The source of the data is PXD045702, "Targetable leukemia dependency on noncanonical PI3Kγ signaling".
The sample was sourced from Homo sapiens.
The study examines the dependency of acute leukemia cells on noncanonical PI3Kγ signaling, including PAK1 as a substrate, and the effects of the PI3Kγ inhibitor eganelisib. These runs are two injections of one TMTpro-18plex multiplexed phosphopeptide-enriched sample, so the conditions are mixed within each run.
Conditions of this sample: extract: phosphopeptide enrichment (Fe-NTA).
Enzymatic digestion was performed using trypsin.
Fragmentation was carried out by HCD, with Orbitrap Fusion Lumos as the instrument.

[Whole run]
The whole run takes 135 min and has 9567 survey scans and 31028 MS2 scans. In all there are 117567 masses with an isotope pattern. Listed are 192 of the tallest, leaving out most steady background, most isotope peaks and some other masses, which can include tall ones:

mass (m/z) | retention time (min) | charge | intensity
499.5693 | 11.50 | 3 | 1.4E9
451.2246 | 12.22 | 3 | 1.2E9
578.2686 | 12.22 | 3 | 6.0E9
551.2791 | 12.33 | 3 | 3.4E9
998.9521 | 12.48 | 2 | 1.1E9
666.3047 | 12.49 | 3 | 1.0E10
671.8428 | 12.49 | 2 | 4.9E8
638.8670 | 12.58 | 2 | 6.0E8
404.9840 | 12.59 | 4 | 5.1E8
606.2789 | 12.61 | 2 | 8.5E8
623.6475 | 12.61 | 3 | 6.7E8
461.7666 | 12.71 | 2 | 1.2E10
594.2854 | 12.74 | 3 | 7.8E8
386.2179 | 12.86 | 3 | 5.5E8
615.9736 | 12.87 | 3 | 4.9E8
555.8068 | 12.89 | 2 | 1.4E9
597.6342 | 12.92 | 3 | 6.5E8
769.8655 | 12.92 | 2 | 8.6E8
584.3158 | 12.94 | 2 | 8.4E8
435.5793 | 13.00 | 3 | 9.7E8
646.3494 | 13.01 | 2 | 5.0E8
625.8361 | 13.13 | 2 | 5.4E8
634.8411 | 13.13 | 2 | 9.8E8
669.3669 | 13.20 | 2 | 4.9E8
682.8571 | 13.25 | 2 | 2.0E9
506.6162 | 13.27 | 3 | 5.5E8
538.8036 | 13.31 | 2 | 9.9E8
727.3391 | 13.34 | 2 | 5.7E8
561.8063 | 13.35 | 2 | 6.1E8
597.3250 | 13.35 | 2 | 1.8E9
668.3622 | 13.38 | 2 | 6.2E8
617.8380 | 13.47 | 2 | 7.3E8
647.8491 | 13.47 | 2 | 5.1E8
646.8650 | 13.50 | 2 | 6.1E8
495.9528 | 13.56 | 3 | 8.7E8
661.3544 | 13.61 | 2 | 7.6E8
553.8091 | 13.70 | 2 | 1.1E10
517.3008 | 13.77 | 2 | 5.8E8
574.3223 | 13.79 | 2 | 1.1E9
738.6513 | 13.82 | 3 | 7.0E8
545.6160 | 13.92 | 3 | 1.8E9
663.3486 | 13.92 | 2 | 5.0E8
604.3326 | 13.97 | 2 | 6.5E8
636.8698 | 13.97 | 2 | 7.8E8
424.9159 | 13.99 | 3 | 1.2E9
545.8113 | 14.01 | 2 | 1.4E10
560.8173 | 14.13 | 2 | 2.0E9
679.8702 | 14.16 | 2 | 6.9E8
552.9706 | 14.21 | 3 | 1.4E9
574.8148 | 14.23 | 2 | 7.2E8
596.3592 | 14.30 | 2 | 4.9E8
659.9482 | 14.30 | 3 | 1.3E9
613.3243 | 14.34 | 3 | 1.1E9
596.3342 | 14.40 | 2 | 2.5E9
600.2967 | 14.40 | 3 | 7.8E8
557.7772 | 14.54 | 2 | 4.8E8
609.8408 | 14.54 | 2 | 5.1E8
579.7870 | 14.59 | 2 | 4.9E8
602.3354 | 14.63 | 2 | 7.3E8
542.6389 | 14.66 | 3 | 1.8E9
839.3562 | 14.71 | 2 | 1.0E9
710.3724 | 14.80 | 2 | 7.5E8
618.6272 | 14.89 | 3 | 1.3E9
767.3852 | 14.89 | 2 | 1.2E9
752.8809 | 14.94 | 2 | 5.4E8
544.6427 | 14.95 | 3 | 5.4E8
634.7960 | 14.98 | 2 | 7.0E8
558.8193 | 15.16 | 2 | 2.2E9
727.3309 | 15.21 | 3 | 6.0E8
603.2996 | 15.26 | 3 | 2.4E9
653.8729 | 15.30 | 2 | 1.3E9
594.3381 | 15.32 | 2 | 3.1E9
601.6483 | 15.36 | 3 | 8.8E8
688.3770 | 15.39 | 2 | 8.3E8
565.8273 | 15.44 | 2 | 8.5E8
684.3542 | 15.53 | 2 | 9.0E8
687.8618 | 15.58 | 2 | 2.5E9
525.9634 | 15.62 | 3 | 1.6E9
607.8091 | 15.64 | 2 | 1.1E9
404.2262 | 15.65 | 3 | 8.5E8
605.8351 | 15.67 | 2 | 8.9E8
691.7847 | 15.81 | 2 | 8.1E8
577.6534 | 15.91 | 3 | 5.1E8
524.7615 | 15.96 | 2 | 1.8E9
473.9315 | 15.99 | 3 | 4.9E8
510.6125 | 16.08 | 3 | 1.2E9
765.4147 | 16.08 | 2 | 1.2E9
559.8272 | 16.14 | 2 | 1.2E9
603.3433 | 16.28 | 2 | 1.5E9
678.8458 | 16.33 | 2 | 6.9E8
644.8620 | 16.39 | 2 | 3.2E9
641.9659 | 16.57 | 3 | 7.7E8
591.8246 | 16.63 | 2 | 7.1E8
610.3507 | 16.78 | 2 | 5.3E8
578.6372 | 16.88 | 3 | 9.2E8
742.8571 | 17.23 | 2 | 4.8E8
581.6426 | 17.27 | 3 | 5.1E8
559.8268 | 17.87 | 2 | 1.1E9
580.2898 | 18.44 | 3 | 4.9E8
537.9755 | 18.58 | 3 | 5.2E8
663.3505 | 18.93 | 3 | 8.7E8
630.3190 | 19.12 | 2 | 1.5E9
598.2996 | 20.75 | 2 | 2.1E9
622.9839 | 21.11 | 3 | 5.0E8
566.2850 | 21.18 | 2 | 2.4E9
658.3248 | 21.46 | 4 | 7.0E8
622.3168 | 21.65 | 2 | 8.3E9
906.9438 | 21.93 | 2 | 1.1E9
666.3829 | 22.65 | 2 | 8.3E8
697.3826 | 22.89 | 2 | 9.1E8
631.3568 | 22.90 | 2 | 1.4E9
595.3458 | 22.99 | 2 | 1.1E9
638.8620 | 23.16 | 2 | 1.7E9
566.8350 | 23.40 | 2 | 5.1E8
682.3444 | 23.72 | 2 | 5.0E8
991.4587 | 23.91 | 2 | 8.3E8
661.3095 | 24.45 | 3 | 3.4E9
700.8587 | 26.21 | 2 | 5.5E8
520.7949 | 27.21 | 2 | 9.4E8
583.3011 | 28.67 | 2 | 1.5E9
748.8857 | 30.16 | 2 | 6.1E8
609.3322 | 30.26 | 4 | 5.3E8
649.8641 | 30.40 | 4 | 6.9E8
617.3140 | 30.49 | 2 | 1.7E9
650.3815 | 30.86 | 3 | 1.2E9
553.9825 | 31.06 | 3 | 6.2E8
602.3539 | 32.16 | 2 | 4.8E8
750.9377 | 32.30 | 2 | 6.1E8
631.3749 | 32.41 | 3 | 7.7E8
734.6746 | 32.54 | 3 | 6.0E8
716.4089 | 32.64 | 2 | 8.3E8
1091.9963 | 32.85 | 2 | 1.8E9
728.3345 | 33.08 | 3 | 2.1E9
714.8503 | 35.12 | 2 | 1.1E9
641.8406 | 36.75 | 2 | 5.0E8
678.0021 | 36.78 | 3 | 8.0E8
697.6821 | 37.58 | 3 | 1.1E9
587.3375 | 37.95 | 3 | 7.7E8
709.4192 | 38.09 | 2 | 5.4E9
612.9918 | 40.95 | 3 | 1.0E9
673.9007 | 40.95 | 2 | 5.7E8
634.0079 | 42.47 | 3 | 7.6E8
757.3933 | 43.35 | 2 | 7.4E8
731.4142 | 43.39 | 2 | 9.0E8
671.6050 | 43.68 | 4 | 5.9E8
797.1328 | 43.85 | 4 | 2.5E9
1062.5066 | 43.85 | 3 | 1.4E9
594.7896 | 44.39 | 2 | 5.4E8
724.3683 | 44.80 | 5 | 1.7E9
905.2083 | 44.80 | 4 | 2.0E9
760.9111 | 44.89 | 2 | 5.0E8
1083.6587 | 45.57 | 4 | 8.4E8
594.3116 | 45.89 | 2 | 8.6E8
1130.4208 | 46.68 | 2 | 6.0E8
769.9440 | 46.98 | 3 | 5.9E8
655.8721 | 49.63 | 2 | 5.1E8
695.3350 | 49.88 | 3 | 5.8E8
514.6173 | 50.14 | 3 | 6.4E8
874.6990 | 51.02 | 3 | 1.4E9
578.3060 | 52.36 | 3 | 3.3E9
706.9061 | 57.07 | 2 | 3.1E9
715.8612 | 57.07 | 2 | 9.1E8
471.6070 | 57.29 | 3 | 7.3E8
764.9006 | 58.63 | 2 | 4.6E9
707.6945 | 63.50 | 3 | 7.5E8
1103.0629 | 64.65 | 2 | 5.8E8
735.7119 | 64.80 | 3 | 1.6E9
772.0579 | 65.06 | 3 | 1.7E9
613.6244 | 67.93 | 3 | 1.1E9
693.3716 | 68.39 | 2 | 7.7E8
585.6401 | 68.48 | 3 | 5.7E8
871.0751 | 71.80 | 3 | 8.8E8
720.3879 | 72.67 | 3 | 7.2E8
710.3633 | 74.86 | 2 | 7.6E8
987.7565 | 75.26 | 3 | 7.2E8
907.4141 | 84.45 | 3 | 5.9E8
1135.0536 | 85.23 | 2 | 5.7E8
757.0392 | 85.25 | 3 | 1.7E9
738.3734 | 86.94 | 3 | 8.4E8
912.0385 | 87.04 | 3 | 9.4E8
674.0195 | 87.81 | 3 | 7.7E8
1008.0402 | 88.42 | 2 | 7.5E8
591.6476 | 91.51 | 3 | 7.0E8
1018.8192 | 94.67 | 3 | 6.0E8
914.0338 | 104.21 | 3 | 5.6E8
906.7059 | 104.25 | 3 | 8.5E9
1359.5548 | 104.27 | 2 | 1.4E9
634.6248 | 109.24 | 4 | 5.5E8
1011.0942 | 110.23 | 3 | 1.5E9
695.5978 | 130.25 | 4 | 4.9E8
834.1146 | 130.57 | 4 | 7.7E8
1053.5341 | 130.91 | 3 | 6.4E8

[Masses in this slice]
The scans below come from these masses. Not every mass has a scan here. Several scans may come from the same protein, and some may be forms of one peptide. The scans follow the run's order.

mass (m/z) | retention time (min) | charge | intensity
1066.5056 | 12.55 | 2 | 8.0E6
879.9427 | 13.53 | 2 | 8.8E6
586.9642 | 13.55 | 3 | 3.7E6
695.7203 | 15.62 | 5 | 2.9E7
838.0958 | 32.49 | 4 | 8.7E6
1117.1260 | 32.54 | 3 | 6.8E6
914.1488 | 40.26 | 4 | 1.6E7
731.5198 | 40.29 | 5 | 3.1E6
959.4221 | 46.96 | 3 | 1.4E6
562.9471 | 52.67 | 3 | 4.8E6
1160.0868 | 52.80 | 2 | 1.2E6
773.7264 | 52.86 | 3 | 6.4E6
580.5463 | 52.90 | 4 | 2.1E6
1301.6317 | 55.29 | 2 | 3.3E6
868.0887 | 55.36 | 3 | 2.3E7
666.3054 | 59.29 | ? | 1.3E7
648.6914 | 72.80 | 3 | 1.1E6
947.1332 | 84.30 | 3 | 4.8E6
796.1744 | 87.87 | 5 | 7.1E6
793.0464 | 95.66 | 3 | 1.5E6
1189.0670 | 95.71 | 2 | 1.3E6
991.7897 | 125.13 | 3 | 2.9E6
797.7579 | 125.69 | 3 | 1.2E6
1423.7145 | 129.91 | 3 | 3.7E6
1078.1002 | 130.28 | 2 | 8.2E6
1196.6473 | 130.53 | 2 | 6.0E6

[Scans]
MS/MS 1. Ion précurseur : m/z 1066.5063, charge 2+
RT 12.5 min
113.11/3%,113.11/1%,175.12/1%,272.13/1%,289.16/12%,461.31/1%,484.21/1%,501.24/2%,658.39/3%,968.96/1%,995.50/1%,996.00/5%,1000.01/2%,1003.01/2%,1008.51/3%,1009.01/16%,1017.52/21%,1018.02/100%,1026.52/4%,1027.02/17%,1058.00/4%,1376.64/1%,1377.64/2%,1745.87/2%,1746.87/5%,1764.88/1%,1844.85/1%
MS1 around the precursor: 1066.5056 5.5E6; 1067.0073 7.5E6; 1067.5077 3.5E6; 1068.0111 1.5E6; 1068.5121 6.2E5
Identified fragments:
y(1) 175.12
y(2) 289.16
y(4) 501.24
y(14) 1376.64
b(1) 461.31
y(2)-NH3 272.13
y(4)-NH3 484.21
b(3)-H3PO4 658.39
b(15)-H3PO4 1745.87
precursor-H3PO4++ 1017.52
precursor-NH3++ 1058.00
y(14) M+1 1377.64
Best match: [+304.2071]-RQS[+79.9663]SGSATNVASTPDNR
P(correct): 80%
Next best: something else, 20%
Source protein: CLIP-associating protein 1 (CLASP1, Q7Z460), if the peptide is right

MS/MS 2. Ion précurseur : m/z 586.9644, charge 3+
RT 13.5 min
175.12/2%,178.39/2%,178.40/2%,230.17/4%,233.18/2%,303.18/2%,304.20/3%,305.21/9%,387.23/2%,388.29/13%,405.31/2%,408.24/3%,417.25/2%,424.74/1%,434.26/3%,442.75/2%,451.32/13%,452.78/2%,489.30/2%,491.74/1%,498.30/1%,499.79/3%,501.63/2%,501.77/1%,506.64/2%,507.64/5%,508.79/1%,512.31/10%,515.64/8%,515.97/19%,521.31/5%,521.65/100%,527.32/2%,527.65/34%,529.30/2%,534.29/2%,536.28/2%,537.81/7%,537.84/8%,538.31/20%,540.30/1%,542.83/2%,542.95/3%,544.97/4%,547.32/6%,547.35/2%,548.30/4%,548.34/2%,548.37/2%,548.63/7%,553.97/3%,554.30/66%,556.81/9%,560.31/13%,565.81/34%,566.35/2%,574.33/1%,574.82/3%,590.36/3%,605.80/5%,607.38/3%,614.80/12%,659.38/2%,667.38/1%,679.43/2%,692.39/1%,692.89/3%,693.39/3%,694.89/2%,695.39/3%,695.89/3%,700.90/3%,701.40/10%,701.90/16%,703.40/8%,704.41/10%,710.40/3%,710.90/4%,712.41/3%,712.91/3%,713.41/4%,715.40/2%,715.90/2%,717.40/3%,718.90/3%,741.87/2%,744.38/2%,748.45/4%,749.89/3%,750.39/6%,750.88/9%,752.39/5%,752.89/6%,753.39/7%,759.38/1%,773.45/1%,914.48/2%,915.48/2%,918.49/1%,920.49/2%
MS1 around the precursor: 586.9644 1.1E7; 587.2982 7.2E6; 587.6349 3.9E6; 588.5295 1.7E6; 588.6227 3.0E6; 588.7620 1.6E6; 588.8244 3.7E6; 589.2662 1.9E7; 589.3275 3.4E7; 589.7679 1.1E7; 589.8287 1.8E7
Identified fragments:
y(1) 451.32
y(2) 566.35
y(3) 679.43
y(5)++ 501.77
b(1) 434.26
b(2) 590.36
y(2)-H2O 548.34
y(4)-H3PO4 748.45
y(5)-H3PO4++ 452.78
y(6)-H3PO4++ 536.28
b(3)-H3PO4 659.38
b(4)-H3PO4++ 408.24
b(5)-H3PO4++ 491.74
b(7)-H3PO4++ 605.80
precursor-H3PO4+++ 554.30
cleaved tag 305.21
Best match: [+304.2071]-ERS[+79.9663]RS[+79.9663]IDK[+304.2071]
P(correct): 99%
Source protein: Arginine/serine-rich protein PNISR (PNISR, Q8TF01)

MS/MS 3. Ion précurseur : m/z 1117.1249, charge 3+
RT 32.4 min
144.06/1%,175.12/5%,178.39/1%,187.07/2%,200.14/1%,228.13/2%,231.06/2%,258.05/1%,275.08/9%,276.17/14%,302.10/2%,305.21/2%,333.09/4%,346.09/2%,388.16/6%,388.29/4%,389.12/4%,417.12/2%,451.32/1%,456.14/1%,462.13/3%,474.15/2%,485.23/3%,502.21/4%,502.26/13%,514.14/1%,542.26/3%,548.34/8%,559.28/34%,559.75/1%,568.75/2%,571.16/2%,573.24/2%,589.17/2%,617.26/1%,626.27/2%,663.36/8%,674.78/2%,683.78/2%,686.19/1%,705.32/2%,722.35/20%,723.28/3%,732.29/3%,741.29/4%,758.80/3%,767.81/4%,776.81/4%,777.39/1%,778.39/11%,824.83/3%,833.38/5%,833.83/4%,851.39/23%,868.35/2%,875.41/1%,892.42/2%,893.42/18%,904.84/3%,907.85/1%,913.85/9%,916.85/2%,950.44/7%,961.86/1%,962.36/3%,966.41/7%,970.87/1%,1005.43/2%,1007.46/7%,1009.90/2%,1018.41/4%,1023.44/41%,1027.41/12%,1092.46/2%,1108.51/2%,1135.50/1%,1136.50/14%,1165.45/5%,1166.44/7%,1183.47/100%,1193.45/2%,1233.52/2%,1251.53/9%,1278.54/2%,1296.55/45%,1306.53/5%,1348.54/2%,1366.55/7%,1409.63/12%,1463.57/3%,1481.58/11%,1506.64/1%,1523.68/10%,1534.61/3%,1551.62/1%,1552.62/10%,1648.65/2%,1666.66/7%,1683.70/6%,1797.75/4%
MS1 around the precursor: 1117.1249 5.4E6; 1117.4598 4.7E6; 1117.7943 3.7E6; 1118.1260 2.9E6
Identified fragments:
y(1) 175.12
y(2) 276.17
y(4) 502.26
y(5) 559.28
y(6) 722.35
y(7) 851.39
y(8) 966.41
y(9) 1023.44
y(10) 1183.47
y(11) 1296.55
y(12) 1409.63
y(12)++ 705.32
y(13) 1523.68
y(14) 1683.70
y(15) 1797.75
b(2) 548.34
b(3) 663.36
b(4) 778.39
b(5) 893.42
b(6) 950.44
b(7) 1007.46
b(8) 1136.50
b(8)++ 568.75
b(9) 1251.53
b(9)++ 626.27
b(10) 1366.55
b(10)++ 683.78
b(11) 1481.58
b(11)++ 741.29
b(12) 1552.62
b(12)++ 776.81
b(13) 1666.66
b(13)++ 833.83
b(14)++ 913.85
b(15)++ 970.87
b(16)++ 1027.41
y(4)-NH3 485.23
y(5)-NH3 542.26
y(7)-H2O 833.38
y(9)-H2O 1005.43
y(10)-H2O 1165.45
y(10)-NH3 1166.44
y(11)-H2O 1278.54
y(13)-NH3 1506.64
b(5)-H2O 875.41
b(8)-H2O++ 559.75
b(9)-H2O 1233.52
b(9)-H2O++ 617.26
b(10)-H2O 1348.54
b(10)-H2O++ 674.78
b(11)-H2O 1463.57
b(11)-H2O++ 732.29
b(12)-H2O 1534.61
b(12)-H2O++ 767.81
b(13)-H2O 1648.65
b(13)-H2O++ 824.83
b(14)-H2O++ 904.84
b(15)-H2O++ 961.86
b(15)-NH3++ 962.36
b(16)-H2O++ 1018.41
a(8) 1108.51
internal GE 187.07
internal NL-CO 200.14
internal NL 228.13
internal DD 231.06
internal NC[+57.0215] 275.08
internal GED 302.10
internal C[+57.0215]GD 333.09
internal DDD 346.09
internal C[+57.0215]NL 388.16
internal NC[+57.0215]N 389.12
internal GEDD 417.12
internal C[+57.0215]GDE 462.13
internal NC[+57.0215]NL 502.21
cleaved tag 305.21
Best match: DK[+304.2071]DDDGGEDDDANC[+57.0215]NLIC[+57.0215]GDEYGPETR
P(correct): 90%
Next best: K[+304.2071]DDDDGGEDDDANC[+57.0215]NLIC[+57.0215]GDEYGPETR, 10%
Source protein: ATP-dependent RNA helicase A (DHX9, Q08211)

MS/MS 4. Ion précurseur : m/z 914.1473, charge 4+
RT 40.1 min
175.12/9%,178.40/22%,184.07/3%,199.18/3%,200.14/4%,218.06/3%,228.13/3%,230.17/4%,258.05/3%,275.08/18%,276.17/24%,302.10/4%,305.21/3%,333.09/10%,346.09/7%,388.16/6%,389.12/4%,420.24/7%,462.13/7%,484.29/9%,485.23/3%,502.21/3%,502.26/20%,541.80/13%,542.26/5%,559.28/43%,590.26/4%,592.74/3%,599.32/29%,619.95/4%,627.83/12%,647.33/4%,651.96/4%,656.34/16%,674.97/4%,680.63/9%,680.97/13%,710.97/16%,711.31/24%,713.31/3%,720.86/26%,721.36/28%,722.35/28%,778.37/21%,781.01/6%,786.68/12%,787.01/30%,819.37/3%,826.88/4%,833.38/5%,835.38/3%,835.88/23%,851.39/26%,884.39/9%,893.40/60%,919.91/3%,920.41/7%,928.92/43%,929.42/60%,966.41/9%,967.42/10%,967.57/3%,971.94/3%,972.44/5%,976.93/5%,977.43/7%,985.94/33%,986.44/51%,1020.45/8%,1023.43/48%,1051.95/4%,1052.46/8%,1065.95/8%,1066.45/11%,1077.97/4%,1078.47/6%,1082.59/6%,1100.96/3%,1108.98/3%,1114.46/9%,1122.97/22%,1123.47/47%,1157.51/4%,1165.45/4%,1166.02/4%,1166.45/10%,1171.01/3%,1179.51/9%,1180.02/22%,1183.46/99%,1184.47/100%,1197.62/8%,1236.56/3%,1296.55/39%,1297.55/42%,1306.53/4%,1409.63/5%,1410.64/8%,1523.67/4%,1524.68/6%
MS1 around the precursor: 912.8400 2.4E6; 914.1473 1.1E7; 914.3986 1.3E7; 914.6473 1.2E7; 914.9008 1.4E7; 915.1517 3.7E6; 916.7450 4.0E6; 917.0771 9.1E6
Compared with scan 3, this peptide measures about 304.21 Da heavier. Recurring here: scan 3's y(6), y(7), y(8), y(9), y(10), y(11), y(12) and y(13). Moved by the same mass, divided by the ion's charge: that scan's b(3) to 967.57, b(4) to 1082.59, b(5) to 1197.62, b(8)++ to 720.86, b(9)++ to 778.37.
Identified fragments:
y(1) 175.12
y(2) 276.17
y(4) 502.26
y(5) 559.28
y(6) 722.35
y(7) 851.39
y(8) 966.41
y(9) 1023.43
y(10) 1183.46
y(11) 1296.55
y(12) 1409.63
y(13) 1523.67
b(1) 420.24
b(3) 967.57
b(3)++ 484.29
b(4) 1082.59
b(4)++ 541.80
b(5) 1197.62
b(5)++ 599.32
b(6)++ 627.83
b(7)++ 656.34
b(8)++ 720.86
b(9)++ 778.37
b(10)++ 835.88
b(11)++ 893.40
b(12)++ 928.92
b(13)++ 985.94
b(14)++ 1065.95
b(15)++ 1122.97
b(16)++ 1179.51
y(4)-NH3 485.23
y(5)-NH3 542.26
y(7)-H2O 833.38
y(10)-H2O 1165.45
y(10)-NH3 1166.45
b(7)-H2O++ 647.33
b(10)-H2O++ 826.88
b(11)-H2O++ 884.39
b(12)-H2O++ 919.91
b(13)-H2O++ 976.93
b(13)-NH3++ 977.43
b(15)-NH3++ 1114.46
b(16)-NH3++ 1171.01
internal NL-CO 200.14
internal C[+57.0215]G 218.06
internal NL 228.13
internal NC[+57.0215] 275.08
internal GED 302.10
internal C[+57.0215]GD 333.09
internal DDD 346.09
internal C[+57.0215]NL 388.16
internal NC[+57.0215]N 389.12
internal C[+57.0215]GDE 462.13
internal NC[+57.0215]NL 502.21
cleaved tag 305.21
b(8)++ M+1 721.36
b(12)++ M+1 929.42
y(8) M+1 967.42
b(13)++ M+1 986.44
b(14)++ M+1 1066.45
b(15)++ M+1 1123.47
b(16)++ M+1 1180.02
y(10) M+1 1184.47
y(11) M+1 1297.55
y(12) M+1 1410.64
y(13) M+1 1524.68
Best match: [+304.2071]-DK[+304.2071]DDDGGEDDDANC[+57.0215]NLIC[+57.0215]GDEYGPETR
P(correct): 99%
Source protein: ATP-dependent RNA helicase A (DHX9, Q08211)

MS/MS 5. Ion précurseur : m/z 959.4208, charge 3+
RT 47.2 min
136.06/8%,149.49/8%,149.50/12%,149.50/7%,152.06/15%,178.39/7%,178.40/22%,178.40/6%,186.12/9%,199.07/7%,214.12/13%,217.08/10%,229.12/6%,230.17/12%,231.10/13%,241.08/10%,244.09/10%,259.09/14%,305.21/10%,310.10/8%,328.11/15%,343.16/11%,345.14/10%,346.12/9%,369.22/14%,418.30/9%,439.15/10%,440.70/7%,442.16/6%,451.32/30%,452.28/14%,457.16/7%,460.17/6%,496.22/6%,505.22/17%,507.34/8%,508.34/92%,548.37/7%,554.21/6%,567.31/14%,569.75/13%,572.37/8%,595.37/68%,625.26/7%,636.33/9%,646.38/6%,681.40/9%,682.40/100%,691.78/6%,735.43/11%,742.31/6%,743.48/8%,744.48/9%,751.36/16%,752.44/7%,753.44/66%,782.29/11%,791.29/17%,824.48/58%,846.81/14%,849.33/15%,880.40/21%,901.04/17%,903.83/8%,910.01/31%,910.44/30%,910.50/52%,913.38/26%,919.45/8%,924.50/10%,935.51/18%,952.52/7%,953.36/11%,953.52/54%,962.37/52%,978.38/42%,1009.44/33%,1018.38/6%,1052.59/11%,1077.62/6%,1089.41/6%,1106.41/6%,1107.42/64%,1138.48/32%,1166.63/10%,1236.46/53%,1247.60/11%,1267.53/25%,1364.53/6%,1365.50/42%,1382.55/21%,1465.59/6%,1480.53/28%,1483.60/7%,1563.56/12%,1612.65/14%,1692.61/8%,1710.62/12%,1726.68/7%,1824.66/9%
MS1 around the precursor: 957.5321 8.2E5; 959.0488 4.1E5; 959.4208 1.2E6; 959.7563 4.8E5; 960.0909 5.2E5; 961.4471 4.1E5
Identified fragments:
y(1) 451.32
y(2) 508.34
y(3) 595.37
y(4) 682.40
y(5) 753.44
y(6) 824.48
y(7) 953.52
y(8) 1052.59
y(9) 1166.63
b(1) 452.28
b(2) 567.31
b(4) 849.33
b(5) 978.38
b(6) 1107.42
b(7) 1236.46
b(8) 1365.50
b(9) 1480.53
b(11) 1710.62
b(12) 1824.66
y(5)-H2O 735.43
y(7)-H2O 935.51
b(3)-H3PO4 636.33
b(4)-H3PO4 751.36
b(5)-H3PO4 880.40
b(6)-H3PO4 1009.44
b(6)-H2O 1089.41
b(7)-H3PO4 1138.48
b(8)-H3PO4 1267.53
b(9)-H3PO4 1382.55
b(10)-H3PO4 1483.60
b(10)-H2O 1563.56
b(11)-H3PO4 1612.65
b(11)-H2O 1692.61
b(12)-H3PO4 1726.68
internal NV-CO 186.12
internal DT-H2O 199.07
internal NV 214.12
internal DT 217.08
internal VE 229.12
internal TE 231.10
internal EE-H2O 241.08
internal EN 244.09
internal EE 259.09
internal EDT-H2O 328.11
internal ENV 343.16
internal TEN 345.14
internal EDT 346.12
internal DTEN 460.17
cleaved tag 305.21
Best match: [+304.2071]-FDS[+79.9663]DEEEEDTENVEAASSGK[+304.2071]
P(correct): 99%
Source protein: Arginine/serine-rich protein PNISR (PNISR, Q8TF01)

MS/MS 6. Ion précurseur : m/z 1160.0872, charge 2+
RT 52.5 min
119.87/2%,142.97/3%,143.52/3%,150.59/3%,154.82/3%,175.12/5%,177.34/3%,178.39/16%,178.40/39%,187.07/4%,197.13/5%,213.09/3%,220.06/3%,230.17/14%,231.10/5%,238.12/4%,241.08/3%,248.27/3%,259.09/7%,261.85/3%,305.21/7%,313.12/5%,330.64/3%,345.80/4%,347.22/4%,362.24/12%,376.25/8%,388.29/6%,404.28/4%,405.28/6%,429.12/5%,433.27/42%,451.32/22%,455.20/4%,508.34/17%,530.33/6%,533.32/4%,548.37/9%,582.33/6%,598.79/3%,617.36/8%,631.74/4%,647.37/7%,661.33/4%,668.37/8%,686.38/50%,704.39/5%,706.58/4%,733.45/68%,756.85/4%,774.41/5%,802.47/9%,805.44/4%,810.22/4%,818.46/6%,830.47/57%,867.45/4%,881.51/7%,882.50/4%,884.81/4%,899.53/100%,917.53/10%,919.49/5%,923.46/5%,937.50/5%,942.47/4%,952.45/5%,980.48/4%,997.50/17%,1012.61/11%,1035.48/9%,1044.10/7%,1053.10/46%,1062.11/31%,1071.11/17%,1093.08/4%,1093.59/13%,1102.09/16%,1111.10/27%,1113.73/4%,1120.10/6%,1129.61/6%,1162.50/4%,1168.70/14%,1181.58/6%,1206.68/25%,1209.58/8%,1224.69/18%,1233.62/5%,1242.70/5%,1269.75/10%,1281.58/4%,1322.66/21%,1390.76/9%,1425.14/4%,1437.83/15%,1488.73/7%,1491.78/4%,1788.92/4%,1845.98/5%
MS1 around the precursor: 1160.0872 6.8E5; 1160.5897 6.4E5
Identified fragments:
y(1) 451.32
y(2) 508.34
y(4) 733.45
y(6) 997.50
b(1) 362.24
b(2) 433.27
b(3) 530.33
b(4) 617.36
b(7) 952.45
b(10) 1209.58
b(11) 1322.66
y(5)-H3PO4 802.47
y(6)-H3PO4 899.53
y(6)-NH3 980.48
y(7)-H3PO4 1012.61
y(9)-H3PO4 1168.70
y(10)-H3PO4 1269.75
y(12)-H3PO4 1437.83
y(15)-H3PO4 1788.92
b(5)-H3PO4 686.38
b(8)-H2O 1035.48
b(11)-H3PO4 1224.69
b(13)-H3PO4 1488.73
a(2) 405.28
precursor-H3PO4++ 1111.10
cleaved tag 305.21
Best match: [+304.2071]-GAPSS[+79.9663]PATGVLPS[+79.9663]PQGK[+304.2071]
P(correct): 99%
Source protein: Nucleoporin NUP188 (NUP188, Q5SRE5)

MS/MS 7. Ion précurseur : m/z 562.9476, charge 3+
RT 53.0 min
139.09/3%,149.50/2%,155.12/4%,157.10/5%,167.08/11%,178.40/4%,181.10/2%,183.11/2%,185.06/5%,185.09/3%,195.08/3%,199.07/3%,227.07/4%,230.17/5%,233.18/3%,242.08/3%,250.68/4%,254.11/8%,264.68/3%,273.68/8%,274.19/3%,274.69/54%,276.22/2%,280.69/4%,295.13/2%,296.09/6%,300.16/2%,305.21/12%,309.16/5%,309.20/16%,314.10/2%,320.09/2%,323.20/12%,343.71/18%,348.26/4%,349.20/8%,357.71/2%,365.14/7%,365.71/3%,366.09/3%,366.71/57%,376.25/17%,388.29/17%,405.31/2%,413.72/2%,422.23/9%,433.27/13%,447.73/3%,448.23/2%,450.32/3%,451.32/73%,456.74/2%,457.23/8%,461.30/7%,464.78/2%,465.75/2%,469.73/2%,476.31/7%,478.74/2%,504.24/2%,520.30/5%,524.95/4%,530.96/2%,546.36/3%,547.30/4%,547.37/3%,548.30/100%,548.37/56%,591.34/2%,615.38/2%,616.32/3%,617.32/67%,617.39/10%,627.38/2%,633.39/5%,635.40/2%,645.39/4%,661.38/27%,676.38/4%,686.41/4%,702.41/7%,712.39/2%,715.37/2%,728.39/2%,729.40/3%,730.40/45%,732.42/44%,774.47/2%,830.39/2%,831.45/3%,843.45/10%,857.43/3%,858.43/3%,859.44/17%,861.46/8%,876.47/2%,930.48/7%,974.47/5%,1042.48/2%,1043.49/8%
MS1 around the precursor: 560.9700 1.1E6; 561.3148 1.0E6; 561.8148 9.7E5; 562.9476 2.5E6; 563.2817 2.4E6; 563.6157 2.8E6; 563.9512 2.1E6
Identified fragments: no ion series assigned
Best match: unidentified

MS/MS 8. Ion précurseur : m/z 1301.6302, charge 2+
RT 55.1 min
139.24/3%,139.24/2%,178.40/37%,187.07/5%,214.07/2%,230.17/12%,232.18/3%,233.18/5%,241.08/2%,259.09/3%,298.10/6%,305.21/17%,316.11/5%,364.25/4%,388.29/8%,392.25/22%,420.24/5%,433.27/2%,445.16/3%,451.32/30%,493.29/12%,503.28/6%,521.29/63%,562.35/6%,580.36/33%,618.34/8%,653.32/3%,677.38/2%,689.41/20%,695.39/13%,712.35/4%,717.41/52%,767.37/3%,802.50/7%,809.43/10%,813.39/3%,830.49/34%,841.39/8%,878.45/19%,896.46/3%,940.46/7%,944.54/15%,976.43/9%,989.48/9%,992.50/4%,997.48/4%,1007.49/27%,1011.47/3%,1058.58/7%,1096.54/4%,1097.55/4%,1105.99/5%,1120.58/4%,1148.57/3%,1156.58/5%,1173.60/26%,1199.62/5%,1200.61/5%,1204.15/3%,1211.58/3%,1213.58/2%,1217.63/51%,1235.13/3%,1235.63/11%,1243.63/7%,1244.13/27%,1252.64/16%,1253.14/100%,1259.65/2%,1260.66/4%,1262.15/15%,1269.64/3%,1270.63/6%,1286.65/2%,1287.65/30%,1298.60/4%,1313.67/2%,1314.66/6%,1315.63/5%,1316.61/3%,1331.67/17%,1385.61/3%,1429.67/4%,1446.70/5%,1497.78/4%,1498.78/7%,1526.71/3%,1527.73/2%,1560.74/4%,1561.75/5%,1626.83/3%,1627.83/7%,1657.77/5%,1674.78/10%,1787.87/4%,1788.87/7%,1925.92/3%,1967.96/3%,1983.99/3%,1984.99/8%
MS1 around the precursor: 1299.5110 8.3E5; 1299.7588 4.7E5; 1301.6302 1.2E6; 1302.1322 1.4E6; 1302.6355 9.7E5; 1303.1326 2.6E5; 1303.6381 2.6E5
Identified fragments:
y(1) 451.32
y(2) 580.36
y(3) 695.39
y(4) 809.43
y(5) 976.43
b(1) 392.25
b(2) 521.29
b(3) 618.34
b(4) 717.41
b(5) 830.49
b(6) 944.54
b(7) 1058.58
b(8) 1173.60
b(9) 1287.65
b(11) 1497.78
b(12) 1626.83
y(2)-H2O 562.35
y(3)-H2O 677.38
y(5)-H3PO4 878.45
y(6)-H3PO4 1007.49
y(7)-H3PO4 1120.58
y(8)-H3PO4 1217.63
y(9)-H3PO4 1331.67
y(10)-H3PO4 1446.70
y(11)-H3PO4 1560.74
y(12)-H3PO4 1674.78
y(13)-H3PO4 1787.87
y(15)-H3PO4 1983.99
y(15)-H3PO4++ 992.50
b(2)-H2O 503.28
b(8)-NH3 1156.58
b(9)-H2O 1269.64
b(9)-NH3 1270.63
a(1) 364.25
a(2) 493.29
a(4) 689.41
a(5) 802.50
a(9) 1259.65
precursor-H3PO4++ 1252.64
internal PVINND 653.32
cleaved tag 305.21
a(9) M+1 1260.66
b(11) M+1 1498.78
y(11)-H3PO4 M+1 1561.75
y(13)-H3PO4 M+1 1788.87
Best match: [+304.2071]-SEPVINNDNPLES[+79.9663]NDEK[+304.2071]
P(correct): 99%
Source protein: Nuclear autoantigen Sp-100 (SP100, P23497)

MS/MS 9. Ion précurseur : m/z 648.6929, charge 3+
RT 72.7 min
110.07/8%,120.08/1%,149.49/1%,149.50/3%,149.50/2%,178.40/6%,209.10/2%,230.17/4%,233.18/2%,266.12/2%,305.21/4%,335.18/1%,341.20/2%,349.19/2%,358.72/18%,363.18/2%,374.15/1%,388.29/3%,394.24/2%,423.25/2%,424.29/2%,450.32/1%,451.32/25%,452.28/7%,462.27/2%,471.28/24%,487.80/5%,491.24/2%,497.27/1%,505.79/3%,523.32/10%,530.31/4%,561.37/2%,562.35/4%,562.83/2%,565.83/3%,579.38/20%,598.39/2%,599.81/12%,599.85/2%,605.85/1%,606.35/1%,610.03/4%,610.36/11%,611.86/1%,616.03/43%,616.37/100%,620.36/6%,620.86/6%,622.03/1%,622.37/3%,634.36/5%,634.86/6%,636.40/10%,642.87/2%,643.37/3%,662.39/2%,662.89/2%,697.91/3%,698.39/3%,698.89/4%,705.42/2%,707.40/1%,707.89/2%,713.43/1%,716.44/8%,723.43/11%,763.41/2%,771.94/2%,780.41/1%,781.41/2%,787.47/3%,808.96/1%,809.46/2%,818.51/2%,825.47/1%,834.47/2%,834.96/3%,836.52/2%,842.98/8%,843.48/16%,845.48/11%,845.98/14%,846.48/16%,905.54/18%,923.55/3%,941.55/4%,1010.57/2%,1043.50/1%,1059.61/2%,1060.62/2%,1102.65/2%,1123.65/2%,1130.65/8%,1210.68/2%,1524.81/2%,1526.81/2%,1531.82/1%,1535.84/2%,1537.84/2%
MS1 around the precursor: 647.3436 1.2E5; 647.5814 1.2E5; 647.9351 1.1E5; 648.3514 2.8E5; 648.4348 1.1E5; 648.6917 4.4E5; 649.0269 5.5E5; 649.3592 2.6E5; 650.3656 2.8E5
Identified fragments:
y(1) 451.32
y(2) 579.38
y(3) 716.44
y(3)++ 358.72
y(4) 787.47
y(4)++ 394.24
y(6) 941.55
y(6)++ 471.28
b(1) 452.28
b(2) 523.32
b(3) 636.40
b(4) 723.43
b(5) 836.52
y(2)-H2O 561.37
y(2)-NH3 562.35
y(7)-H3PO4 1010.57
y(7)-H3PO4++ 505.79
y(8)-H3PO4 1123.65
y(9)-H3PO4 1210.68
y(9)-H3PO4++ 605.85
y(10)-H3PO4++ 662.39
y(11)-H3PO4++ 697.91
b(4)-H2O 705.42
b(5)-H2O 818.51
b(6)-H3PO4 905.54
b(8)-H3PO4 1059.61
b(9)-H3PO4 1130.65
b(10)-H3PO4++ 634.36
b(11)-H3PO4++ 698.39
a(1) 424.29
precursor-H3PO4+++ 616.03
internal AH 209.10
internal HQ 266.12
internal PGAH 363.18
internal PGAHQ 491.24
H immonium 110.07
F immonium 120.08
cleaved tag 305.21
y(9)-H3PO4++ M+1 606.35
b(10)-H3PO4++ M+1 634.86
y(10)-H3PO4++ M+1 662.89
b(11)-H3PO4++ M+1 698.89
b(8)-H3PO4 M+1 1060.62
Best match: [+304.2071]-FALSLS[+79.9663]PGAHQK[+304.2071]
P(correct): 99%
Source protein: Myeloid differentiation primary response protein MyD88 (MYD88, Q99836)

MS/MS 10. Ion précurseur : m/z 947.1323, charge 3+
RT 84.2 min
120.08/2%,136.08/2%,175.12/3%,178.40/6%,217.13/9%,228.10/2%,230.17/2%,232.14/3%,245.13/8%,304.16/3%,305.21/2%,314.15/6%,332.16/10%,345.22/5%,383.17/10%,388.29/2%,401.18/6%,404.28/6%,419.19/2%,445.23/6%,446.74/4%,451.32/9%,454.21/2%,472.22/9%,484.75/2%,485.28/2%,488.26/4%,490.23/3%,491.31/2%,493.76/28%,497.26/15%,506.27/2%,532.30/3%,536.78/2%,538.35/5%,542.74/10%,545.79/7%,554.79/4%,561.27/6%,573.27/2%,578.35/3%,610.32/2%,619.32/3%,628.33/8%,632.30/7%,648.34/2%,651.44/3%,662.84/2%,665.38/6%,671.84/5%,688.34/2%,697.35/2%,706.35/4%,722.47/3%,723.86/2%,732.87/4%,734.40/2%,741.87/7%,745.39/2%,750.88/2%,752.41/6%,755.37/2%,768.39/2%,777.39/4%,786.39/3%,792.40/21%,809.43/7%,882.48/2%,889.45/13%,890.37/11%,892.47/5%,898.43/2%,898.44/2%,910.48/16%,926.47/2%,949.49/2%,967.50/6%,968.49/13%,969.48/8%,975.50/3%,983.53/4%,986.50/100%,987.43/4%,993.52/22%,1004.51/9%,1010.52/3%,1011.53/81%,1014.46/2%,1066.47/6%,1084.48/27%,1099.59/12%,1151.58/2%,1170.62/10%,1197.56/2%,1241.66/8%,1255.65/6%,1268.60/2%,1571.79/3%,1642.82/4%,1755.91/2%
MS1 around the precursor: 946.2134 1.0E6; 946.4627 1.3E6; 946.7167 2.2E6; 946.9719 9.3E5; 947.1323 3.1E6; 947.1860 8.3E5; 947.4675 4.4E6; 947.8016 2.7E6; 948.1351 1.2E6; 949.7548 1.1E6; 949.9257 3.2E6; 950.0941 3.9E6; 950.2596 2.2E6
Identified fragments:
y(1) 175.12
y(2) 232.14
y(3) 345.22
y(8) 890.37
y(9) 987.43
y(10) 1084.48
y(10)++ 542.74
y(11) 1197.56
y(12) 1268.60
b(1) 404.28
b(2) 491.31
b(3) 578.35
b(4) 665.38
b(5) 752.41
b(6) 809.43
b(7) 910.48
b(8) 1011.53
b(10) 1255.65
b(14) 1571.79
b(15) 1642.82
b(16) 1755.91
y(5)-H3PO4 485.28
y(6)-H3PO4 648.34
y(8)-H3PO4 792.40
y(9)-H3PO4 889.45
y(9)-H3PO4++ 445.23
y(10)-H3PO4 986.50
y(10)-H2O 1066.47
y(10)-H3PO4++ 493.76
y(11)-H3PO4 1099.59
y(12)-H3PO4 1170.62
y(13)-H3PO4 1241.66
b(5)-H2O 734.40
b(7)-H2O 892.47
b(8)-H2O 993.52
a(7) 882.48
a(8) 983.53
internal PF-CO 217.13
internal PF 245.13
internal PFS-H2O 314.15
internal PFS 332.16
internal PFSS 419.19
internal PFSSA 490.23
internal PFSSAA 561.27
internal PPGSYA 573.27
F immonium 120.08
Y immonium 136.08
cleaved tag 305.21
Best match: [+304.2071]-VSSSSGTTPFSSAAALPPGSYAS[+79.9663]LGR
P(correct): 95%
Next best: [+304.2071]-VSSSSGTTPFSSAAALPPGS[+79.9663]YASLGR, 5%
Source protein: CLIP-associating protein 1 (CLASP1, Q7Z460)

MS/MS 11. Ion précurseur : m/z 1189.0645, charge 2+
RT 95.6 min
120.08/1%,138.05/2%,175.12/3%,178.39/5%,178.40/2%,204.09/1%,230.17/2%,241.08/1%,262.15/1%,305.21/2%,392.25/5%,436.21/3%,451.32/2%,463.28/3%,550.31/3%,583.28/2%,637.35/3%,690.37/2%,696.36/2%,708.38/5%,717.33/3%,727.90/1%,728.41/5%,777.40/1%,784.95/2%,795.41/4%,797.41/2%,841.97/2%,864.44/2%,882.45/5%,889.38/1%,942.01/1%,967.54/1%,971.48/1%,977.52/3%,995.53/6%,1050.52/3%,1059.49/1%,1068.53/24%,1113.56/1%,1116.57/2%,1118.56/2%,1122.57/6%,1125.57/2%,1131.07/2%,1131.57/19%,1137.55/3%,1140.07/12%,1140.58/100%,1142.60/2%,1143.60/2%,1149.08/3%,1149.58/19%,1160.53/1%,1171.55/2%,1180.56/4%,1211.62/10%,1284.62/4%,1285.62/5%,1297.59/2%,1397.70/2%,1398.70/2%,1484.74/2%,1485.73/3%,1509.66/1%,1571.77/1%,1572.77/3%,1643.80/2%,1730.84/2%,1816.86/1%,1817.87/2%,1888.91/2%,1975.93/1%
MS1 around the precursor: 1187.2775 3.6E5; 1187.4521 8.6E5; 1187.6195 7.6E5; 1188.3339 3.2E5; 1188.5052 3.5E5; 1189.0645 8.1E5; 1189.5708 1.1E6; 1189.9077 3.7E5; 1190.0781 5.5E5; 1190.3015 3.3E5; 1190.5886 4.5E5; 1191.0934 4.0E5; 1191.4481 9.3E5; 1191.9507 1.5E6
Identified fragments:
y(1) 175.12
y(2) 262.15
y(4) 436.21
y(5) 583.28
y(6) 696.36
y(7) 797.41
y(9) 971.48
y(10) 1068.53
b(1) 392.25
b(2) 463.28
b(3) 550.31
b(4) 637.35
b(5) 708.38
b(6) 795.41
b(7) 882.45
b(8) 995.53
b(9) 1142.60
y(10)-H2O 1050.52
y(11)-H3PO4 1137.55
y(12)-H3PO4 1284.62
y(13)-H3PO4 1397.70
y(14)-H3PO4 1484.74
y(15)-H3PO4 1571.77
y(18)-H3PO4 1816.86
b(5)-H2O 690.37
b(6)-H2O 777.40
b(7)-H2O 864.44
b(8)-H2O 977.52
b(10)-H3PO4 1211.62
a(8) 967.54
precursor-H3PO4++ 1140.07
precursor-NH3++ 1180.56
F immonium 120.08
cleaved tag 305.21
b(9) M+1 1143.60
y(12)-H3PO4 M+1 1285.62
y(13)-H3PO4 M+1 1398.70
Best match: [+304.2071]-SASSASSLFS[+79.9663]PSSTLFSSSR
P(correct): 99%
Source protein: Pumilio homolog 1 (PUM1, Q14671)

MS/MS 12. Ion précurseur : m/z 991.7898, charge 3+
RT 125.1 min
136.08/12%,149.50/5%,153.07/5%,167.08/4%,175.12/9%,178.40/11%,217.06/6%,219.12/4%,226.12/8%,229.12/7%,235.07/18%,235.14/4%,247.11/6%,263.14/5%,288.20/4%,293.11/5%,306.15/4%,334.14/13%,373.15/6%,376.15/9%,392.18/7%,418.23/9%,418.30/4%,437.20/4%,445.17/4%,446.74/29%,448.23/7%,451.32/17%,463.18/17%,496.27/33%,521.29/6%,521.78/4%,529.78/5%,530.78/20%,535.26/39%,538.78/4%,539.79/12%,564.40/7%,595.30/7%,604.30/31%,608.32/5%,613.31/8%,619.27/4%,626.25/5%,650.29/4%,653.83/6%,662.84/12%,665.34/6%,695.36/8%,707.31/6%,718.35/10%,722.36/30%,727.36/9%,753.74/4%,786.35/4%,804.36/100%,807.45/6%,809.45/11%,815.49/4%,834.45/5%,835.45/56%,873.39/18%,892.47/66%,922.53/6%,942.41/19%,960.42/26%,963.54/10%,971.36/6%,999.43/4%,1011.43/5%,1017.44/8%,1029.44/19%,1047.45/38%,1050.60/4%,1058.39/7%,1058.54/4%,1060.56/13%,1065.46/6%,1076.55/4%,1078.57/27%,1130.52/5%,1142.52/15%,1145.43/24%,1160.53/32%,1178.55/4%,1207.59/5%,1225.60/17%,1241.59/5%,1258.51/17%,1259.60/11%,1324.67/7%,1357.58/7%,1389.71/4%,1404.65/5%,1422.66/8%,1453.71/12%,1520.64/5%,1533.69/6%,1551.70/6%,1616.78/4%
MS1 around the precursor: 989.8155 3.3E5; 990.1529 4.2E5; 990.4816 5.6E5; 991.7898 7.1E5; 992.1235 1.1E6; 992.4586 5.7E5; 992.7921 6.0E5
Identified fragments:
y(1) 175.12
y(2) 288.20
y(3) 448.23
y(4) 535.26
y(5) 650.29
y(6) 707.31
y(7) 804.36
y(8) 971.36
y(9) 1058.39
y(10) 1145.43
y(11) 1258.51
y(12) 1357.58
y(13) 1520.64
b(2) 521.29
b(3) 608.32
b(4) 665.34
b(5) 722.36
b(6) 835.45
b(7) 892.47
b(9) 1078.57
b(10) 1225.60
b(11) 1324.67
b(12) 1453.71
b(13) 1616.78
y(7)-H2O 786.35
y(8)-H3PO4 873.39
y(8)-H3PO4++ 437.20
y(9)-H3PO4 960.42
y(10)-H3PO4 1047.45
y(11)-H3PO4 1160.53
y(12)-H3PO4 1259.60
y(13)-H3PO4 1422.66
y(14)-H3PO4 1551.70
b(9)-H2O 1060.56
b(10)-H2O 1207.59
b(12)-CH4SO 1389.71
a(6) 807.45
internal SM[+15.9949]-H2O 217.06
internal M[+15.9949]V-CO 219.12
internal VE 229.12
internal SM[+15.9949] 235.07
internal YV-CO 235.14
internal M[+15.9949]V 247.11
internal YV 263.14
internal EY 293.11
internal VSM[+15.9949] 334.14
internal M[+15.9949]VE 376.15
internal VEY 392.18
internal SM[+15.9949]VE 463.18
Y immonium 136.08
Best match: [+304.2071]-SESGGLGVSM[+15.9949]VEYVLSSS[+79.9663]PGDSC[+57.0215]LR
P(correct): 99%
Source protein: Pumilio homolog 1 (PUM1, Q14671)

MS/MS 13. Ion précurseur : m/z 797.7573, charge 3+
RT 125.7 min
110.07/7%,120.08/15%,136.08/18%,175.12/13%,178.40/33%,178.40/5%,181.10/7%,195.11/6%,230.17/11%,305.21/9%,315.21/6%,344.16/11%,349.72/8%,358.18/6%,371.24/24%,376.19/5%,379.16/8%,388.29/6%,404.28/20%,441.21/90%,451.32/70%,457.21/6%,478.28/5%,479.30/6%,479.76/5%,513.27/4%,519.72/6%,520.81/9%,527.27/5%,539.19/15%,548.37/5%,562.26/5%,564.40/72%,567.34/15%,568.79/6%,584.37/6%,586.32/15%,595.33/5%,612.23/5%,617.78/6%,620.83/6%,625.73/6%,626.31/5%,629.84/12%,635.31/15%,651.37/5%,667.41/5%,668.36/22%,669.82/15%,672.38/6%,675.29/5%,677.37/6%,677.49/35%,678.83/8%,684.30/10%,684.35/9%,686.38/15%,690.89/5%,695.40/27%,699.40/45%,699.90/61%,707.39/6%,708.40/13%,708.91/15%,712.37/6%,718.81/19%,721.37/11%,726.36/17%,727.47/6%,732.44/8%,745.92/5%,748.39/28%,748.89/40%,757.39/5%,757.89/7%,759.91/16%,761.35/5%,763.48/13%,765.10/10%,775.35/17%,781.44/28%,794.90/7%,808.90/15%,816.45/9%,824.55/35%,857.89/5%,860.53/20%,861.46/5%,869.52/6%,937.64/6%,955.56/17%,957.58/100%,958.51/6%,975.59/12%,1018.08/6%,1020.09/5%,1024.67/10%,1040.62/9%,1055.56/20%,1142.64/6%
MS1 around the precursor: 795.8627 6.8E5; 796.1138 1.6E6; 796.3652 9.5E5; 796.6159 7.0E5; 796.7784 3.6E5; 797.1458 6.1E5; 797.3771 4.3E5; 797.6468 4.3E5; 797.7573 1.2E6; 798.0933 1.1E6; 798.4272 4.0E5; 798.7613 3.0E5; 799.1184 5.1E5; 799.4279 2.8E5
Identified fragments:
y(1) 451.32
y(2) 564.40
y(3) 677.49
y(4) 824.55
y(5) 937.64
y(6) 1024.67
b(6)++ 519.72
b(9)++ 684.30
b(12)++ 857.89
b(3)-H3PO4++ 315.21
b(7)-H3PO4++ 527.27
b(8)-H2O++ 617.78
b(9)-H3PO4++ 635.31
b(9)-H2O++ 675.29
b(10)-H3PO4++ 678.83
b(10)-H2O++ 718.81
b(11)-H2O++ 775.35
b(12)-H3PO4++ 808.90
precursor-H3PO4+++ 765.10
F immonium 120.08
cleaved tag 305.21
Best match: [+304.2071]-RVS[+79.9663]SS[+79.9663]GLTDSLFILK[+304.2071]
P(correct): 45%
Next best: [+304.2071]-RVS[+79.9663]S[+79.9663]SGLTDSLFILK[+304.2071], 40%; [+304.2071]-RVSS[+79.9663]S[+79.9663]GLTDSLFILK[+304.2071], 10%
Source protein: DENN domain-containing protein 1B (DENND1B, Q6P3S1)

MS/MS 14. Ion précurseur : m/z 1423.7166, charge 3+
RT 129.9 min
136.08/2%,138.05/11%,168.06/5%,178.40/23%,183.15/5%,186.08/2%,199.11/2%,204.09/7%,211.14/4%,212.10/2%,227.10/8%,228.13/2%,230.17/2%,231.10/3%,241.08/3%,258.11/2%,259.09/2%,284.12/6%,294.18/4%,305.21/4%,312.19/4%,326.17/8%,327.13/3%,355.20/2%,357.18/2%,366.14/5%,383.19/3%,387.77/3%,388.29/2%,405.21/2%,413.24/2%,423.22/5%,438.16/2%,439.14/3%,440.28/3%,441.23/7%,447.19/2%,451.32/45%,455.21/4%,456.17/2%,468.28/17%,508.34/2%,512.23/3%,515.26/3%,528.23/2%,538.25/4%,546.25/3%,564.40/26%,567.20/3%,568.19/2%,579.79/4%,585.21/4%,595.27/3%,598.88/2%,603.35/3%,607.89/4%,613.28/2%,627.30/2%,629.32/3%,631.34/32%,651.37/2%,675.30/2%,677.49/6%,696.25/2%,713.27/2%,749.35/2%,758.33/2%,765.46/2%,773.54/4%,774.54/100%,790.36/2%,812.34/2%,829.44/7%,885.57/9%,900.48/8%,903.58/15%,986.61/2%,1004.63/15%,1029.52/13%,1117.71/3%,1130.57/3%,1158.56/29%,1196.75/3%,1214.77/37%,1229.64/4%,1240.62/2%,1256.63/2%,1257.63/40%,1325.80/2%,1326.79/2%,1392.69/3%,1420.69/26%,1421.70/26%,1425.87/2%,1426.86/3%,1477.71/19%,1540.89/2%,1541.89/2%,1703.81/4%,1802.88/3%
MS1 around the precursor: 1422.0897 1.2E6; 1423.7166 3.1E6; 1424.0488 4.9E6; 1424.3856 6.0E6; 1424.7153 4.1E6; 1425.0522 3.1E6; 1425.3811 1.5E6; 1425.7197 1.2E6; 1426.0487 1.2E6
Identified fragments:
y(1) 451.32
y(2) 564.40
y(3) 677.49
y(4) 774.54
y(4)++ 387.77
y(5) 903.58
y(6) 1004.63
y(7) 1117.71
y(8) 1214.77
y(8)++ 607.89
b(1) 468.28
b(2) 631.34
b(4) 829.44
b(5) 900.48
b(6) 1029.52
b(7) 1158.56
b(8) 1257.63
b(9) 1420.69
b(10) 1477.71
b(12) 1703.81
b(13) 1802.88
y(5)-H2O 885.57
y(6)-H2O 986.61
y(8)-H2O 1196.75
y(8)-H2O++ 598.88
y(9)-NH3 1325.80
y(10)-H3PO4 1425.87
y(11)-H3PO4 1540.89
a(1) 440.28
a(2) 603.35
a(7) 1130.57
a(8) 1229.64
a(9) 1392.69
internal PL-CO 183.15
internal PT 199.11
internal PL 211.14
internal PE 227.10
internal VQ 228.13
internal ET 231.10
internal EE-H2O 241.08
internal QE 258.11
internal EE 259.09
internal GPE 284.12
internal PLT-H2O 294.18
internal PLT 312.19
internal PEV 326.17
internal VQE 357.18
internal GPEV 383.19
internal PLTE 441.23
internal YGPE 447.19
internal PEVE 455.21
internal PTAEE 528.23
internal PTAEEV 627.30
internal PLTEPI 651.37
Y immonium 136.08
cleaved tag 305.21
b(9) M+1 1421.70
y(10)-H3PO4 M+1 1426.86
y(11)-H3PO4 M+1 1541.89
Best match: [+304.2071]-YYPTAEEVYGPEVETIVQEEDT[+79.9663]QPLTEPIIK[+304.2071]
P(correct): 80%
Next best: [+304.2071]-YYPTAEEVYGPEVET[+79.9663]IVQEEDTQPLTEPIIK[+304.2071], 20%
Source protein: 116 kDa U5 small nuclear ribonucleoprotein component (EFTUD2, Q15029)

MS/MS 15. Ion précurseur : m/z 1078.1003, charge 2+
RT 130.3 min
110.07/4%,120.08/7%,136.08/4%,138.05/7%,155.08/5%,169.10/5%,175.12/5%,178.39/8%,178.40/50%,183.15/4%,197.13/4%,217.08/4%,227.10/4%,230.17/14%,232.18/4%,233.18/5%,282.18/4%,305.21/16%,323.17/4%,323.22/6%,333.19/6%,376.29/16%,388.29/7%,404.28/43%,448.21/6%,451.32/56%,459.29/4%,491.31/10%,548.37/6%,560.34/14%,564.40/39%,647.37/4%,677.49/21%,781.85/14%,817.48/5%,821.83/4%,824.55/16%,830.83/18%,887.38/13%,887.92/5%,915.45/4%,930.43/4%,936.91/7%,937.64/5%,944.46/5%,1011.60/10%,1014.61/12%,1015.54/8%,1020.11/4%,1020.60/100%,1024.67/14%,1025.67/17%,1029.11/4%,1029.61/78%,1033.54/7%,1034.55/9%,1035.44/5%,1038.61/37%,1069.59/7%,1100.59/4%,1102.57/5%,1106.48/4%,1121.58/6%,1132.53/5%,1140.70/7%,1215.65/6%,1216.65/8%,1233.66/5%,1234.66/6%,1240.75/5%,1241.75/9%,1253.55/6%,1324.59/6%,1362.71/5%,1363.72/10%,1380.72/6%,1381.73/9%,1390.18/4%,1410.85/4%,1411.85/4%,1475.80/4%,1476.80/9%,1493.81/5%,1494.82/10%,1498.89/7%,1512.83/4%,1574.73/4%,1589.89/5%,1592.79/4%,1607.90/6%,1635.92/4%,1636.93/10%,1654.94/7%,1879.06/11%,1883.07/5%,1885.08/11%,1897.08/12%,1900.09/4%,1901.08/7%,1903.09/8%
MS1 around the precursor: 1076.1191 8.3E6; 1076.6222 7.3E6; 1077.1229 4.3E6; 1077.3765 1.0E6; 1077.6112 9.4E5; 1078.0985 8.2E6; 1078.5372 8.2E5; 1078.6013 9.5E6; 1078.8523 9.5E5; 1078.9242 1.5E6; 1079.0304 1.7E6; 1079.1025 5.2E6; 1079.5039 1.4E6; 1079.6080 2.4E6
Identified fragments:
y(1) 451.32
y(2) 564.40
y(3) 677.49
y(4) 824.55
y(5) 937.64
y(6) 1024.67
y(8) 1240.75
y(10) 1410.85
b(1) 404.28
b(2) 491.31
b(6) 915.45
b(3)-H3PO4 560.34
b(4)-H3PO4 647.37
b(6)-H3PO4 817.48
b(8)-H3PO4 1033.54
b(10)-H3PO4 1233.66
b(11)-H3PO4 1380.72
b(12)-H3PO4 1493.81
a(1) 376.29
precursor-H3PO4++ 1029.11
precursor-NH3++ 1069.59
F immonium 120.08
cleaved tag 305.21
y(6) M+1 1025.67
b(10)-H3PO4 M+1 1234.66
b(11)-H3PO4 M+1 1381.73
y(10) M+1 1411.85
Best match: [+304.2071]-VSS[+79.9663]SGLTDSLFILK[+304.2071]
P(correct): 60%
Next best: [+304.2071]-VSSS[+79.9663]GLTDSLFILK[+304.2071], 35%
Source protein: DENN domain-containing protein 1B (DENND1B, Q6P3S1)

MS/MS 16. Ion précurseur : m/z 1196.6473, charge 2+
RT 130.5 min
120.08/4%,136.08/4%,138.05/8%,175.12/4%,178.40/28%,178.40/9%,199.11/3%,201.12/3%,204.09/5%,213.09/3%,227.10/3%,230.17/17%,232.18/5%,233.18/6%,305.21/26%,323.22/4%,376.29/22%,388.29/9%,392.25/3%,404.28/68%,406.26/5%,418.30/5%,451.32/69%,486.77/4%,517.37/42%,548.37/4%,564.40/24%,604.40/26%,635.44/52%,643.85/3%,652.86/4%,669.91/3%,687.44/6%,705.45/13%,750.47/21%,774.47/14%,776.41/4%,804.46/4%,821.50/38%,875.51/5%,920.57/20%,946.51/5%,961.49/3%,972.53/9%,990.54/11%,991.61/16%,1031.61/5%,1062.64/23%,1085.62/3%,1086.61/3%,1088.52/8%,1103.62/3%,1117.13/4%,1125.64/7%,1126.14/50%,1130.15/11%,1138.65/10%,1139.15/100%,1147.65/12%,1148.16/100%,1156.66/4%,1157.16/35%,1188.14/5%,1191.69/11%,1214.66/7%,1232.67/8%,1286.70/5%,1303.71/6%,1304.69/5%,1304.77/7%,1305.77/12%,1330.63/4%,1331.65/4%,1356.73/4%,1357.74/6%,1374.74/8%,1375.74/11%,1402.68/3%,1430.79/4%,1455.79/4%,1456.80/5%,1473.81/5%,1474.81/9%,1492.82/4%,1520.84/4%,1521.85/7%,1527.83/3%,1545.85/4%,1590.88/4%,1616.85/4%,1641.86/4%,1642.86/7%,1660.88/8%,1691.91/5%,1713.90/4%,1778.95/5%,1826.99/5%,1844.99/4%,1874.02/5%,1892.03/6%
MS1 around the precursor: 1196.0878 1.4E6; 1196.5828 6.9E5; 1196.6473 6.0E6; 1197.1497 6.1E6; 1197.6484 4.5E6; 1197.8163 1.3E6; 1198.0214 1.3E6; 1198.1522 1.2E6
Identified fragments:
y(1) 451.32
y(2) 564.40
y(3) 635.44
y(4) 750.47
y(5) 821.50
y(6) 920.57
y(7) 991.61
y(8) 1062.64
y(9) 1191.69
y(10) 1304.77
y(12) 1520.84
b(1) 404.28
b(2) 517.37
b(3) 604.40
b(4) 705.45
b(7) 1088.52
b(9) 1330.63
b(4)-H2O 687.44
b(5)-H3PO4 774.47
b(6)-H3PO4 875.51
b(7)-H3PO4 990.54
b(8)-H3PO4 1103.62
b(9)-H3PO4 1232.67
b(10)-H3PO4 1303.71
b(11)-H3PO4 1374.74
b(12)-H3PO4 1473.81
a(1) 376.29
precursor-H3PO4++ 1147.65
precursor-NH3++ 1188.14
internal LS 201.12
cleaved tag 305.21
b(9) M+1 1331.65
b(11)-H3PO4 M+1 1375.74
Best match: [+304.2071]-VLSTS[+79.9663]TDLEAAVADALK[+304.2071]
P(correct): 95%
Source protein: CLIP-associating protein 1 (CLASP1, Q7Z460)

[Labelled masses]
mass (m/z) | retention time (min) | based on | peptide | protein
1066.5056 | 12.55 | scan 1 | [+304.2071]-RQS[+79.9663]SGSATNVASTPDNR (uncertain) | CLASP1, if the peptide is right
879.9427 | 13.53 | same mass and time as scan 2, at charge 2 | [+304.2071]-ERS[+79.9663]RS[+79.9663]IDK[+304.2071] | PNISR
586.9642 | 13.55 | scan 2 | [+304.2071]-ERS[+79.9663]RS[+79.9663]IDK[+304.2071] | PNISR
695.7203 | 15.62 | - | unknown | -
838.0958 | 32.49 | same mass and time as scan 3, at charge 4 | DK[+304.2071]DDDGGEDDDANC[+57.0215]NLIC[+57.0215]GDEYGPETR | DHX9
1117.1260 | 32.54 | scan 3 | DK[+304.2071]DDDGGEDDDANC[+57.0215]NLIC[+57.0215]GDEYGPETR | DHX9
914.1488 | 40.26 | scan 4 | [+304.2071]-DK[+304.2071]DDDGGEDDDANC[+57.0215]NLIC[+57.0215]GDEYGPETR | DHX9
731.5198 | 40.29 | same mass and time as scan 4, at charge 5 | [+304.2071]-DK[+304.2071]DDDGGEDDDANC[+57.0215]NLIC[+57.0215]GDEYGPETR | DHX9
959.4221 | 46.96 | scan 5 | [+304.2071]-FDS[+79.9663]DEEEEDTENVEAASSGK[+304.2071] | PNISR
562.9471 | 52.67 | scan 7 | unknown | -
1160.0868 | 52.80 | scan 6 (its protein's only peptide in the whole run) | [+304.2071]-GAPSS[+79.9663]PATGVLPS[+79.9663]PQGK[+304.2071] | NUP188 (rests on one peptide)
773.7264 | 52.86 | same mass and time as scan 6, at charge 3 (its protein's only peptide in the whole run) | [+304.2071]-GAPSS[+79.9663]PATGVLPS[+79.9663]PQGK[+304.2071] | NUP188 (rests on one peptide)
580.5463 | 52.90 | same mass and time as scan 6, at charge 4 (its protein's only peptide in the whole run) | [+304.2071]-GAPSS[+79.9663]PATGVLPS[+79.9663]PQGK[+304.2071] | NUP188 (rests on one peptide)
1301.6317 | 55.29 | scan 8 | [+304.2071]-SEPVINNDNPLES[+79.9663]NDEK[+304.2071] | SP100
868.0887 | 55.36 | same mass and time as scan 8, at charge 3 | [+304.2071]-SEPVINNDNPLES[+79.9663]NDEK[+304.2071] | SP100
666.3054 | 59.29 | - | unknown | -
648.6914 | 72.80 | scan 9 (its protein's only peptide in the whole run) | [+304.2071]-FALSLS[+79.9663]PGAHQK[+304.2071] | MYD88 (rests on one peptide)
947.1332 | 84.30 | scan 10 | [+304.2071]-VSSSSGTTPFSSAAALPPGSYAS[+79.9663]LGR (site uncertain) | CLASP1
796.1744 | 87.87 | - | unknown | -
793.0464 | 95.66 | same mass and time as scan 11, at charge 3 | [+304.2071]-SASSASSLFS[+79.9663]PSSTLFSSSR | PUM1
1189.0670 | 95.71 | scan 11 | [+304.2071]-SASSASSLFS[+79.9663]PSSTLFSSSR | PUM1
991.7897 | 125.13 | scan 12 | [+304.2071]-SESGGLGVSM[+15.9949]VEYVLSSS[+79.9663]PGDSC[+57.0215]LR | PUM1
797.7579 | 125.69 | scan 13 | [+304.2071]-RVS[+79.9663]SS[+79.9663]GLTDSLFILK[+304.2071] (site uncertain) | DENND1B
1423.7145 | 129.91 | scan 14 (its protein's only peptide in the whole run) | [+304.2071]-YYPTAEEVYGPEVETIVQEEDT[+79.9663]QPLTEPIIK[+304.2071] (site uncertain) | EFTUD2 (rests on one peptide)
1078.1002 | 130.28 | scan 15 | [+304.2071]-VSS[+79.9663]SGLTDSLFILK[+304.2071] (site uncertain) | DENND1B
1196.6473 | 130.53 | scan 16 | [+304.2071]-VLSTS[+79.9663]TDLEAAVADALK[+304.2071] | CLASP1

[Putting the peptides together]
- Scans 2 and 5: 2 peptides of Arginine/serine-rich protein PNISR (PNISR, Q8TF01). These scans cover residues 288-307 and 668-675 of its 805 residues.
- Scans 10 and 16: 2 peptides of CLIP-associating protein 1 (CLASP1, Q7Z460). These scans cover residues 614-639 and 793-809 of its 1538 residues. Scan 1 may belong here too.
- Scans 11 and 12: 2 peptides of Pumilio homolog 1 (PUM1, Q14671). These scans cover residues 212-236 and 797-816 of its 1186 residues.
- Scans 13 and 15: 2 peptides of DENN domain-containing protein 1B (DENND1B, Q6P3S1). These scans cover residues 650-664 of its 775 residues.